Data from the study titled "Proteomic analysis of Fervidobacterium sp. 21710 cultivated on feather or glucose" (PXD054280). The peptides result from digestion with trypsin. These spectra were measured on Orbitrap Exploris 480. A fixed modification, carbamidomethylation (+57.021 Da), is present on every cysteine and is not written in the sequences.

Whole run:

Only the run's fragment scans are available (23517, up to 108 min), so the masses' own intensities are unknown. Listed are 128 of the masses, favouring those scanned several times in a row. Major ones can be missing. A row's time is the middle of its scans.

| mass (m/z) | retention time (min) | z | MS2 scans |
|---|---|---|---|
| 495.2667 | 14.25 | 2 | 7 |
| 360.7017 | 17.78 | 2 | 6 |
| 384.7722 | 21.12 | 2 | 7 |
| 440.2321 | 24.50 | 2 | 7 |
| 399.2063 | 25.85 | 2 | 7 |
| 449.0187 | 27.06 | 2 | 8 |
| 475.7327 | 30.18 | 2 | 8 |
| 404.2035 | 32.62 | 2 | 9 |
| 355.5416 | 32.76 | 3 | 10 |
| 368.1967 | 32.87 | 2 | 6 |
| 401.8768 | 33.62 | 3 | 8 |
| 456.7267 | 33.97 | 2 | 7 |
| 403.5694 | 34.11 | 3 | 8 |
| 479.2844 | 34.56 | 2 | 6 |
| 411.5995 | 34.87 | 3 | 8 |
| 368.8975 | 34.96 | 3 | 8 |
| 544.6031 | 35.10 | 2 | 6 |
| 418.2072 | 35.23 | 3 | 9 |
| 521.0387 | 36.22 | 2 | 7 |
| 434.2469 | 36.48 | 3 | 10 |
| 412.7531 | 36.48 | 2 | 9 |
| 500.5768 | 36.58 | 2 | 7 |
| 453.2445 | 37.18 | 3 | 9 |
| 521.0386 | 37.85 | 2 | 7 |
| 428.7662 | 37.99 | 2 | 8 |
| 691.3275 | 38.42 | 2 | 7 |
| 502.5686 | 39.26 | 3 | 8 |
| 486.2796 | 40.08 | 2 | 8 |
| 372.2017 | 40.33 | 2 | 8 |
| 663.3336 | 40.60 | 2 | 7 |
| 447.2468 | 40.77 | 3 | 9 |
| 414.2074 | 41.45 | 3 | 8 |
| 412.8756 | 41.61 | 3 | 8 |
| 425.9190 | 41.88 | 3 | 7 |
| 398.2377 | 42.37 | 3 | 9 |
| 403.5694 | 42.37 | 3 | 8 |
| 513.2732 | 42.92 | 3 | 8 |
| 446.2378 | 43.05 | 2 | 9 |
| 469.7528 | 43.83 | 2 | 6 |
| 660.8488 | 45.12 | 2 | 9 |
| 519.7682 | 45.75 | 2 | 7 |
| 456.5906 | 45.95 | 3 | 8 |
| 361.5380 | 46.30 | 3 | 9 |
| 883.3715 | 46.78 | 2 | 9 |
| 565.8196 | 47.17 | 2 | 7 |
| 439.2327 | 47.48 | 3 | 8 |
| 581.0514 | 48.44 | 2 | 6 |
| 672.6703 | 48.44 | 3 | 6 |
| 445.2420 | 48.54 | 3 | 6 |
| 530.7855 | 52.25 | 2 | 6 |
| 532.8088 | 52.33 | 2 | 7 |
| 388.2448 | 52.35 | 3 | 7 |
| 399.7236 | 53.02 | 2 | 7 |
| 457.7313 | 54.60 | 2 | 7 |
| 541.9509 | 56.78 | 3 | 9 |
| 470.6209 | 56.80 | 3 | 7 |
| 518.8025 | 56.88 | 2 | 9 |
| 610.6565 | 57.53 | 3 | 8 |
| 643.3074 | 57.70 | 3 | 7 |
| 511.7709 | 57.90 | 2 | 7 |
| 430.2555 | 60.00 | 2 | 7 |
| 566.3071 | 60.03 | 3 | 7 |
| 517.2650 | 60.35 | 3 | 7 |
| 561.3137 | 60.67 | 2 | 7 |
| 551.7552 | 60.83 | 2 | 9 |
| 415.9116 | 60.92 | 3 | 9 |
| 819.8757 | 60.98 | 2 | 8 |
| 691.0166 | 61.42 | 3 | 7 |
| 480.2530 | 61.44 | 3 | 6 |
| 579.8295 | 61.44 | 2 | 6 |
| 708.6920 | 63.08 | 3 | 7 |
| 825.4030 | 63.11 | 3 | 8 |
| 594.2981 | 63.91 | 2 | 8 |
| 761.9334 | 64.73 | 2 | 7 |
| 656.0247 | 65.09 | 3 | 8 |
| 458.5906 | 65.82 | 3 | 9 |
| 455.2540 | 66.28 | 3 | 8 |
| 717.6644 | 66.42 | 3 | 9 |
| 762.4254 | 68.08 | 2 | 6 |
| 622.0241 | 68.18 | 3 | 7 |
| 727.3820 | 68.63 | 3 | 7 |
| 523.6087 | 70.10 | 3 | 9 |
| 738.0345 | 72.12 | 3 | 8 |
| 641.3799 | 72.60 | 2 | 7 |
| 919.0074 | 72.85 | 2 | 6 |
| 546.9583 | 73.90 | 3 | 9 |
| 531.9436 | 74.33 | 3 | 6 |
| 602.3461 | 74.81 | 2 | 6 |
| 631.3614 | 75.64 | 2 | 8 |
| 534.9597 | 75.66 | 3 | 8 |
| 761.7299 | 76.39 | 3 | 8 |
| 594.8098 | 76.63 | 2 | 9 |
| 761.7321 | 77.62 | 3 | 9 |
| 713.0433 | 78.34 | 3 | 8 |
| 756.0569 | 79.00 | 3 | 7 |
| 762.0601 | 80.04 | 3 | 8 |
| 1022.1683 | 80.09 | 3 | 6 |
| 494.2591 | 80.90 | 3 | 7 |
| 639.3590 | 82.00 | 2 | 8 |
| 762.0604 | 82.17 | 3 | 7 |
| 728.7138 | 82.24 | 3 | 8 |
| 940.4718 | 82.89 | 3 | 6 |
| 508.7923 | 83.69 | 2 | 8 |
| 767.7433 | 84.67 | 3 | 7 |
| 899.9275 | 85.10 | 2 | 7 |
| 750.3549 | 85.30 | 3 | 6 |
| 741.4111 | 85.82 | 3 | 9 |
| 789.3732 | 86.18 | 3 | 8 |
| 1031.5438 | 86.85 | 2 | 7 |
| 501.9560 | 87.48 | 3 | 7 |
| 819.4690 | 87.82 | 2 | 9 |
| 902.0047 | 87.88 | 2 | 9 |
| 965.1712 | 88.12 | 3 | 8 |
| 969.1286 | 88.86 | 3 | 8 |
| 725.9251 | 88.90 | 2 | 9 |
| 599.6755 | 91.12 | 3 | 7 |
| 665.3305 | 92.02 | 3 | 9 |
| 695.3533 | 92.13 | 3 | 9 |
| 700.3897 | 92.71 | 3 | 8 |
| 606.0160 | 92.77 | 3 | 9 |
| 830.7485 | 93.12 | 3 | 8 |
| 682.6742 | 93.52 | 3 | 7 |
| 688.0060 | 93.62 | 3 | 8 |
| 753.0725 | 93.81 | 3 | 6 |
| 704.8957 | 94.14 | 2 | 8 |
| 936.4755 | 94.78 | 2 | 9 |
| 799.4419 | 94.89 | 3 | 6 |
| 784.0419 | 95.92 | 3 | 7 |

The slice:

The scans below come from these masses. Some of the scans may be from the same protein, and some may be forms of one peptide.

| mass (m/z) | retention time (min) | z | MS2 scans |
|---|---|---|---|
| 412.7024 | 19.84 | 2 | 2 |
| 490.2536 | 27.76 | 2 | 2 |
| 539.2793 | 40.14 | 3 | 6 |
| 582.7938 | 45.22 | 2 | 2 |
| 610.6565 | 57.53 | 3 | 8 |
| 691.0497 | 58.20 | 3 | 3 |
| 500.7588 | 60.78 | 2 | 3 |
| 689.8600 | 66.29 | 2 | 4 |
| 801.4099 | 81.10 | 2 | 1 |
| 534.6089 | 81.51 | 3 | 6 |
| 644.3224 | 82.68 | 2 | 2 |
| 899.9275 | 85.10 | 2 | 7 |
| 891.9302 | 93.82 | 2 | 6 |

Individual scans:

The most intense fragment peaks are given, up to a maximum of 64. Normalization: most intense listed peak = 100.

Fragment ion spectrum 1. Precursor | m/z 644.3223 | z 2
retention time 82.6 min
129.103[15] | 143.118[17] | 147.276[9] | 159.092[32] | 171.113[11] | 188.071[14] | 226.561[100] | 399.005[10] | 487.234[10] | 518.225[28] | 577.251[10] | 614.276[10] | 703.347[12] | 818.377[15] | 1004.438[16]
Peaks accounted for: y4 (518.225), y6 +GK (703.347), y7 +D (818.377), y8 +W (1004.438), b2 +LG (171.113), a2 (143.118), internal WDGK (487.234), imm(W) (159.092)
Leading candidate: LGLWDGKPDTW (confidence 0.85); IGLWDGKPDTW (confidence 0.10)

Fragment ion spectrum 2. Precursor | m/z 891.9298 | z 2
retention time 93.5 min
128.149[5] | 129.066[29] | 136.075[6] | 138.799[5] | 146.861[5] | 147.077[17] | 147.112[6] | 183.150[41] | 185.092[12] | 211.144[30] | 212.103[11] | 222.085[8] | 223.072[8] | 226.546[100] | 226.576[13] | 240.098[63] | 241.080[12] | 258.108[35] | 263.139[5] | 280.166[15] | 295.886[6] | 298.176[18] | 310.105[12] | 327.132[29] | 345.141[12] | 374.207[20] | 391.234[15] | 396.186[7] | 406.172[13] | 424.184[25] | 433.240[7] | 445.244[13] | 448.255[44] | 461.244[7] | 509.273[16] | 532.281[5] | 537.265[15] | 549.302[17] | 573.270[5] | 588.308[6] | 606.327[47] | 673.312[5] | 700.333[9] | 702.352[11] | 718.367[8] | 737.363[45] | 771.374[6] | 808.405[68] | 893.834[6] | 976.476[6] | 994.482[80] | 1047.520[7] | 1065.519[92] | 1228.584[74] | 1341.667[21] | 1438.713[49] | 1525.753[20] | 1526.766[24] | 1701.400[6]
Peaks accounted for: y1 +K (147.112), y3 +PF (391.234), y4 +G (448.255), y5 +T (549.302), y6 +G (606.327), y7 +M (737.363), y8 +A (808.405), y9 +W (994.482), y10 +A (1065.519), y11 +Y (1228.584), y12 +L (1341.667), y13 +P (1438.713), y14 +S (1525.753), b2 +EQ (258.108), b3 +S (345.141), y3-NH3 (374.207), y5-NH3 (532.281), y6-H2O (588.308), y8-NH3++ (396.186), y9-H2O (976.476), y10-H2O (1047.520), b2-H2O (240.098), b2-NH3 (241.080), b3-H2O (327.132), b4-H2O (424.184), b5-H2O (537.265), b6-H2O (700.333), b7-H2O (771.374), internal PL-CO (183.150), internal SP (185.092), internal PL (211.144), internal SPL-H2O (280.166), internal SPL (298.176), internal PLYA (445.244), imm(Y) (136.075), y14 isotope (1526.766)
Leading candidate: EQSPLYAWAMGTGPFK (confidence 0.99)

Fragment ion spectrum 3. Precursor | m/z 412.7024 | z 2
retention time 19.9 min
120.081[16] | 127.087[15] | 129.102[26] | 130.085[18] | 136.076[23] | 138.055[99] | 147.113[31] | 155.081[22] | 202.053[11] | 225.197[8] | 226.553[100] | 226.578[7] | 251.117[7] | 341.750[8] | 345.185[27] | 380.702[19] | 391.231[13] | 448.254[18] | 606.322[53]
Against scan 2, this peptide measures about 958.45 Da lighter. Recurring here: scan 2's y1, y3, y4 and y6.
Peaks accounted for: y1 +K (147.113), y3 +PF (391.231), y4 +G (448.254), y6 +GT (606.322), y1-H2O (129.102), y1-NH3 (130.085), b2-CH4SO (155.081), p-CH4SO++ (380.702), imm(F) (120.081)
Leading candidate: AM[Oxidation]GTGPFK (confidence 0.99)

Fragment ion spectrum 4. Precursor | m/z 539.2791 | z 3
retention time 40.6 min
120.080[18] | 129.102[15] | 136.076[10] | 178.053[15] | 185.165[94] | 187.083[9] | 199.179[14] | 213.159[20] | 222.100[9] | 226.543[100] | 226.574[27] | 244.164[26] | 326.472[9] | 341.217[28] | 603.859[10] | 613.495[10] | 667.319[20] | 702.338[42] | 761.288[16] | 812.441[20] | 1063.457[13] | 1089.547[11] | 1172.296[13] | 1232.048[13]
Peaks accounted for: y2 +PK (244.164), y3 +P (341.217), y6 +WRE (812.441), y8 +NY (1089.547), y11++ +ANE (702.338), b2 +LV (213.159), y1-H2O (129.102), a2 (185.165), imm(Y) (136.076)
Leading candidate: LVANENYWREPPK (confidence 0.90)

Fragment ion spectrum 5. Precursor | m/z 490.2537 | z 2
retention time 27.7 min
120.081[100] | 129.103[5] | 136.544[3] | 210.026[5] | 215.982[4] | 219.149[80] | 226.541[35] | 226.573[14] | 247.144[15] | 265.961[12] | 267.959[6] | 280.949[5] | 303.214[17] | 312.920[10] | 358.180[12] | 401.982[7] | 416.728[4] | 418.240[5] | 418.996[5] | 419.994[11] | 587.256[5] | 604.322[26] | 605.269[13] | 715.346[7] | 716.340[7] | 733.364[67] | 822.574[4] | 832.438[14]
Peaks accounted for: y2 +RK (303.214), y3 +D (418.240), y4 +W (604.322), y5 +E (733.364), y6 +V (832.438), b2 +FV (247.144), y1-H2O (129.103), y5-H2O (715.346), y5-NH3 (716.340), b3-H2O (358.180), a2 (219.149), internal EWDR (587.256), imm(F) (120.081)
Leading candidate: FVEWDRK (confidence 0.99)

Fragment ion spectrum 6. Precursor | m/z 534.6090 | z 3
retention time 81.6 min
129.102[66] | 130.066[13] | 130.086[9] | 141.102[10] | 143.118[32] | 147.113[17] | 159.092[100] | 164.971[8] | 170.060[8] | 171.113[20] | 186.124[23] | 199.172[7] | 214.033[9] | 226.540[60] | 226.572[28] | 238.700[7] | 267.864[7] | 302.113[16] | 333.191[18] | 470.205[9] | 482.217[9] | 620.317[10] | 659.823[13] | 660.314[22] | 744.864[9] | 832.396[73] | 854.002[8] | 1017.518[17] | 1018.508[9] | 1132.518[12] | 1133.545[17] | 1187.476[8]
Relative to scan 1, this peptide measures about 314.18 Da heavier. The peaks in common include that scan's b2. Shifted by that mass: that scan's y4 to 832.396 (y6 here), y6 to 1017.518 (y8 here).
Peaks accounted for: y1 +K (147.113), y2 +W (333.191), y4 +TW (620.317), y6 +PD (832.396), y8 +GK (1017.518), y10++ +WD (659.823), y12++ +GL (744.864), b2 +LG (171.113), y1-H2O (129.102), y1-NH3 (130.086), a2 (143.118), internal GK (186.124), internal WD (302.113), imm(W) (159.092)
Leading candidate: LGLWDGKPDTWWK (confidence 0.75); IGLWDGKPDTWWK (confidence 0.20)

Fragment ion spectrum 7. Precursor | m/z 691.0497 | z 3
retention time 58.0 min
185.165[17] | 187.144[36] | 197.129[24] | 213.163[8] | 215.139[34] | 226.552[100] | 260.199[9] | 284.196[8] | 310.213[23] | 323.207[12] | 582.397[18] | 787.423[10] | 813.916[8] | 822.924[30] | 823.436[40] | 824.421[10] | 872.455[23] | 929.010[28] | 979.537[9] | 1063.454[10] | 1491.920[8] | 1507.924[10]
Peaks accounted for: y2 +LK (260.199), y5 +PPK (582.397), y12++ (787.423), y13++ +A (822.924), y14++ +V (872.455), y15++ +L (929.010), y16++ +T (979.537), b2 +IT (215.139), y13-H2O++ (813.916), b2-H2O (197.129), b3-H2O (310.213), a2 (187.144), internal LVA (284.196), internal PPK (323.207)
Leading candidate: ITLVANENYWREPPKLK (confidence 0.90)

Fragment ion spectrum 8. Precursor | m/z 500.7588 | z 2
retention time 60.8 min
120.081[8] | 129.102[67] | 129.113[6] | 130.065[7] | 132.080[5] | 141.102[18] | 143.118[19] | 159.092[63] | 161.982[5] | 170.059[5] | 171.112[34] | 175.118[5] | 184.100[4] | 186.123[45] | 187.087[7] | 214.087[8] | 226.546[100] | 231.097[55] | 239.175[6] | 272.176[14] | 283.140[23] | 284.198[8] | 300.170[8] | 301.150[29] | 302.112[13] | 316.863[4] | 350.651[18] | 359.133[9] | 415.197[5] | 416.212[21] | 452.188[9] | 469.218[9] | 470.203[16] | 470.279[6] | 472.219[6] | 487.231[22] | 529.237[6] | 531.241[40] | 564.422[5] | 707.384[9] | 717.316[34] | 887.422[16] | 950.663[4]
Compared with scan 1, the neutral mass is about 287.13 Da lighter. The peaks in common include scan 1's b2. Moved by the same mass: that scan's y4 to 231.097 (y2 here), y6 to 416.212 (y4 here), y7 to 531.241 (y5 here), y8 to 717.316 (y6 here).
Peaks accounted for: y2 +PD (231.097), y4 +GK (416.212), y5 +D (531.241), y6 +W (717.316), y8 +GL (887.422), b2 +LG (171.112), b3 +L (284.198), b4 +W (470.279), y6-NH3++ (350.651), a2 (143.118), internal DGK (301.150), internal WDG (359.133), internal LWD (415.197), internal GLWD (472.219), internal WDGK (487.231), imm(W) (159.092)
Leading candidate: LGLWDGKPD (confidence 0.85); IGLWDGKPD (confidence 0.10)

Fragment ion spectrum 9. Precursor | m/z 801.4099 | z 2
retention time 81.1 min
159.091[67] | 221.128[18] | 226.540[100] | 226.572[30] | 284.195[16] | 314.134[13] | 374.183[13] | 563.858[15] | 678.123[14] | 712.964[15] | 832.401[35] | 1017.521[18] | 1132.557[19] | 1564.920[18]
Compared with scan 1, this peptide measures about 314.18 Da heavier. Moved by the same mass: that scan's y4 to 832.401 (y6 here), y6 to 1017.521 (y8 here), y7 to 1132.557 (y9 here).
Peaks accounted for: y6 (832.401), y8 +GK (1017.521), y9 +D (1132.557), b3 +LGL (284.195), internal PDT (314.134), imm(W) (159.091)
Leading candidate: LGLWDGKPDTWWK (confidence 0.70); IGLWDGKPDTWWK (confidence 0.20)

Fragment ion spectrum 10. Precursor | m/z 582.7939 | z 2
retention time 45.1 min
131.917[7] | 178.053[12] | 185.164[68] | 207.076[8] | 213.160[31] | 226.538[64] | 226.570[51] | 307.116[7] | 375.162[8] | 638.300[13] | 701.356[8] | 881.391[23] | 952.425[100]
Peaks accounted for: y4 (638.300), y6 +NE (881.391), y7 +A (952.425), b2 +LV (213.160), a2 (185.164)
Leading candidate: LVANENYWR (confidence 0.85)

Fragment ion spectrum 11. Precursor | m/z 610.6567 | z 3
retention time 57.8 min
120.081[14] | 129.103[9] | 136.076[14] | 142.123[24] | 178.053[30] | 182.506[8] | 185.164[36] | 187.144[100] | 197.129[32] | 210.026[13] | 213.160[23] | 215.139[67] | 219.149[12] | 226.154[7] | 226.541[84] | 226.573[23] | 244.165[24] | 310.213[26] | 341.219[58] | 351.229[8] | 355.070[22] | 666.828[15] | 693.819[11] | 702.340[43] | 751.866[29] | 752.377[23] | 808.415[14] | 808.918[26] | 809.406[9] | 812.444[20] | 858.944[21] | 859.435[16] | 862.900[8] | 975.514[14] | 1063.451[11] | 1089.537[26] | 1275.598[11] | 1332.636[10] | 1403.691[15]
Against scan 4, the neutral mass is about 214.13 Da heavier. The peaks in common include scan 4's y2, y3, y6, y8 and y11++.
Peaks accounted for: y2 +PK (244.165), y3 +P (341.219), y6 +WRE (812.444), y7 +Y (975.514), y8 +N (1089.537), y10 +NE (1332.636), y10++ (666.828), y11 +A (1403.691), y11++ (702.340), y12++ +V (751.866), y13++ +L (808.415), y14++ +T (858.944), b2 +IT (215.139), y1-H2O (129.103), y2-H2O (226.154), y11-NH3++ (693.819), b2-H2O (197.129), b3-H2O (310.213), a2 (187.144), internal LV-CO (185.164), internal LV (213.160), imm(Y) (136.076), y13++ isotope (808.918)
Leading candidate: ITLVANENYWREPPK (confidence 0.99)

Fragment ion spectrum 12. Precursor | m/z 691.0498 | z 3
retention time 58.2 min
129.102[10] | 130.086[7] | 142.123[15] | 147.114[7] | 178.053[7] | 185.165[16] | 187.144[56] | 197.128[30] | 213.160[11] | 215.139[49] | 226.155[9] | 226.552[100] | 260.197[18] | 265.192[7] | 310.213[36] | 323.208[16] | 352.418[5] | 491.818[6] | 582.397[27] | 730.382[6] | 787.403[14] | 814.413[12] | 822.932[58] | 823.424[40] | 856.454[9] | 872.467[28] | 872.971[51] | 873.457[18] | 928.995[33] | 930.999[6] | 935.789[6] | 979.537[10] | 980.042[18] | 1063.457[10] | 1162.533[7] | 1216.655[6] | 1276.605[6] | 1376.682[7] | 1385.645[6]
Same precursor as scan 7 and at about the same time. The peaks in common include that scan's b2, y2, y5, y13++, y14++, y15++ and y16++.
Peaks accounted for: y1 +K (147.114), y2 +L (260.197), y5 +PPK (582.397), y11++ (730.382), y12++ +N (787.403), y13++ +A (822.932), y14++ +V (872.467), y15++ +L (928.995), y16++ +T (979.537), b2 +IT (215.139), y1-H2O (129.102), y1-NH3 (130.086), y13-NH3++ (814.413), b2-H2O (197.128), b3-H2O (310.213), a2 (187.144), internal LV-CO (185.165), internal LV (213.160), internal PK (226.155), internal PPK (323.208), y14++ isotope (872.971), y16++ isotope (980.042)
Leading candidate: ITLVANENYWREPPKLK (confidence 0.99)

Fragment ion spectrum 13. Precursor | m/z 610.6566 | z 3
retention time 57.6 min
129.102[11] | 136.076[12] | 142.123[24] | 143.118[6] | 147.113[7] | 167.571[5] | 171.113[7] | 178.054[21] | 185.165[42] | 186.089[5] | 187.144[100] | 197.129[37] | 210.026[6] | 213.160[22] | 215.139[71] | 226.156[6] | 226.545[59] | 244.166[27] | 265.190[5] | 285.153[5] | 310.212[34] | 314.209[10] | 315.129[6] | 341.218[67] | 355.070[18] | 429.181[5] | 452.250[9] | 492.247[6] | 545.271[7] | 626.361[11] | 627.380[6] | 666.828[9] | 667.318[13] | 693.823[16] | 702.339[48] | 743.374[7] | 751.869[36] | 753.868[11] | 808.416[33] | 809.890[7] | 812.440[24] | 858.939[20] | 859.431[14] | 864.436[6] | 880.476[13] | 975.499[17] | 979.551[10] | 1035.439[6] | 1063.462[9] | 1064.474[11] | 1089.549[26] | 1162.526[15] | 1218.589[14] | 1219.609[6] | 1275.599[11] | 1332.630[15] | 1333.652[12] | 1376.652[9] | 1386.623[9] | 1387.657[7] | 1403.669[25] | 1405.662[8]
Same precursor as scan 11 and at about the same time. Recurring here: that scan's y7, y8, y10, y11, y11++, y12++, y13++ and y14++.
Peaks accounted for: y1 +K (147.113), y2 +P (244.166), y3 +P (341.218), y3++ (171.113), y5 +RE (626.361), y6 +W (812.440), y7 +Y (975.499), y8 +N (1089.549), y9 +E (1218.589), y10 +N (1332.630), y11 +A (1403.669), y11++ (702.339), y12++ +V (751.869), y13++ +L (808.416), y14++ +T (858.939), b2 +IT (215.139), y1-H2O (129.102), y2-H2O (226.156), y4-H2O (452.250), y11-NH3++ (693.823), b2-H2O (197.129), b3-H2O (310.212), a2 (187.144), internal LV-CO (185.165), internal AN (186.089), internal LV (213.160), internal VAN (285.153), internal TLV (314.209), internal ANE (315.129), imm(Y) (136.076)
Leading candidate: ITLVANENYWREPPK (confidence 0.99)

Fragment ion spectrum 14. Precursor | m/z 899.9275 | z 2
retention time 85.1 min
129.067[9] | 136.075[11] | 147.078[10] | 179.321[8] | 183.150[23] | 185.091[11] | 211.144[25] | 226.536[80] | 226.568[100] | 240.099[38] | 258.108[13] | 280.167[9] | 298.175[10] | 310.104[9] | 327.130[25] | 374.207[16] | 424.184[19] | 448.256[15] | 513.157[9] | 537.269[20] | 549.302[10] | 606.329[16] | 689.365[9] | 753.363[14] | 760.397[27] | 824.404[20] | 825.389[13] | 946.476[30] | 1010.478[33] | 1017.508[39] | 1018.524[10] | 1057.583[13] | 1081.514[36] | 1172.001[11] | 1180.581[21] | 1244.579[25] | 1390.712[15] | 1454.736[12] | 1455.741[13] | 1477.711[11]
Against scan 2, this peptide measures about 16.00 Da heavier. Recurring here: that scan's b2, y4, y5 and y6. Moved by the same mass: scan 2's y7 to 753.363, y8 to 824.404, y9 to 1010.478, y10 to 1081.514, y11 to 1244.579.
Peaks accounted for: y4 (448.256), y5 +T (549.302), y6 +G (606.329), y7 +M[Oxidation] (753.363), y8 +A (824.404), y9 +W (1010.478), y10 +A (1081.514), y11 +Y (1244.579), b2 +EQ (258.108), y3-NH3 (374.207), y7-CH4SO (689.365), y8-CH4SO (760.397), y9-CH4SO (946.476), y11-CH4SO (1180.581), y13-CH4SO (1390.712), b2-H2O (240.099), b3-H2O (327.130), b4-H2O (424.184), b5-H2O (537.269), internal SPL-H2O (280.167), internal SPL (298.175), imm(Y) (136.075)
Leading candidate: EQSPLYAWAM[Oxidation]GTGPFK (confidence 0.99)

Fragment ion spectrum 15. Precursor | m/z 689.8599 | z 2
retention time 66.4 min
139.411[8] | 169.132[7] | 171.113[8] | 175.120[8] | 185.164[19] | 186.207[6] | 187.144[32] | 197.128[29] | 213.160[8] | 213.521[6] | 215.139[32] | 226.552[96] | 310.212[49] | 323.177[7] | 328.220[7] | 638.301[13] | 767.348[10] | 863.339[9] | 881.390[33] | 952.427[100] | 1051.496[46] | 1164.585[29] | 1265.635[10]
Compared with scan 10, this peptide measures about 214.13 Da heavier. Shared peaks include that scan's y4, y6 and y7.
Peaks accounted for: y1 +R (175.120), y4 +NYW (638.301), y5 +E (767.348), y6 +N (881.390), y7 +A (952.427), y8 +V (1051.496), y9 +L (1164.585), y10 +T (1265.635), b2 +IT (215.139), b3 +L (328.220), b2-H2O (197.128), b3-H2O (310.212), a2 (187.144), internal VA (171.113), internal LV-CO (185.164), internal LV (213.160)
Leading candidate: ITLVANENYWR (confidence 0.99)

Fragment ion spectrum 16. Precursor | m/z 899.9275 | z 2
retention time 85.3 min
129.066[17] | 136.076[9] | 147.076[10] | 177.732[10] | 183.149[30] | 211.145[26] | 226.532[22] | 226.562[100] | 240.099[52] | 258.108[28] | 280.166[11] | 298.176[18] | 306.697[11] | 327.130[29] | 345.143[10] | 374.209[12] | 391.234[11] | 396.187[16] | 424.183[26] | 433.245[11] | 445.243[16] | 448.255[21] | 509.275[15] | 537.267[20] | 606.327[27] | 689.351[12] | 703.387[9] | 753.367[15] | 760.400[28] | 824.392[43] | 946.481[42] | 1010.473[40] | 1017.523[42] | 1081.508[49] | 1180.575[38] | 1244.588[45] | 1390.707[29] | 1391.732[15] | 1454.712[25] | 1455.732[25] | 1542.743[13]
Same precursor as scan 14 and at about the same time. Recurring here: that scan's b2, y4, y6, y7, y8, y9, y10 and y11.
Peaks accounted for: y3 +PFK (391.234), y4 +G (448.255), y6 +GT (606.327), y7 +M[Oxidation] (753.367), y8 +A (824.392), y9 +W (1010.473), y10 +A (1081.508), y11 +Y (1244.588), y13 +PL (1454.712), b2 +EQ (258.108), b3 +S (345.143), y3-NH3 (374.209), y8-CH4SO (760.400), y9-CH4SO (946.481), y11-CH4SO (1180.575), y13-CH4SO (1390.707), b2-H2O (240.099), b3-H2O (327.130), b4-H2O (424.183), b5-H2O (537.267), internal PL-CO (183.149), internal PL (211.145), internal SPL-H2O (280.166), internal SPL (298.176), internal PLYA (445.243), imm(Y) (136.076)
Leading candidate: EQSPLYAWAM[Oxidation]GTGPFK (confidence 0.99)

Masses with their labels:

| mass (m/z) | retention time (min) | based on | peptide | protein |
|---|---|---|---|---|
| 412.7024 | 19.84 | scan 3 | AM[Oxidation]GTGPFK | Peptide ABC transporter substrate-binding protein (A0A172T294) |
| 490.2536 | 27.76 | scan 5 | FVEWDRK | Peptide ABC transporter substrate-binding protein (A0A172T294) |
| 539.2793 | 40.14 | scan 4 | LVANENYWREPPK | Peptide ABC transporter substrate-binding protein (A0A172T294) |
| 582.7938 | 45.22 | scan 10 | LVANENYWR | Peptide ABC transporter substrate-binding protein (A0A172T294) |
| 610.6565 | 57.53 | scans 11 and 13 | ITLVANENYWREPPK | Peptide ABC transporter substrate-binding protein (A0A172T294) |
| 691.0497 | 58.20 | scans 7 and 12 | ITLVANENYWREPPKLK | Peptide ABC transporter substrate-binding protein (A0A172T294) |
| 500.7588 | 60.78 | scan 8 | LGLWDGKPD | Peptide ABC transporter substrate-binding protein (A0A172T294) |
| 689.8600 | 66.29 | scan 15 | ITLVANENYWR | Peptide ABC transporter substrate-binding protein (A0A172T294) |
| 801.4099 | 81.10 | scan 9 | LGLWDGKPDTWWK (I or L uncertain) | Peptide ABC transporter substrate-binding protein (A0A172T294) |
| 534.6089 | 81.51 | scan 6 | LGLWDGKPDTWWK (I or L uncertain) | Peptide ABC transporter substrate-binding protein (A0A172T294) |
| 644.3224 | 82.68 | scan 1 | LGLWDGKPDTW | Peptide ABC transporter substrate-binding protein (A0A172T294) |
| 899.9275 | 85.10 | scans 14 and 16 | EQSPLYAWAM[Oxidation]GTGPFK | Peptide ABC transporter substrate-binding protein (A0A172T294) |
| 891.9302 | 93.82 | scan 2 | EQSPLYAWAMGTGPFK | Peptide ABC transporter substrate-binding protein (A0A172T294) |

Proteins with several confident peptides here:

- Scans 1, 2, 3, 4, 5, 6, 7, 8, 9, 10, 11, 12, 13, 14, 15 and 16: 11 peptides of Peptide ABC transporter substrate-binding protein (JM64_03080, A0A172T294, Fervidobacterium pennivorans). These scans cover residues 224-236, 243-265 and 269-285 of its 615 residues.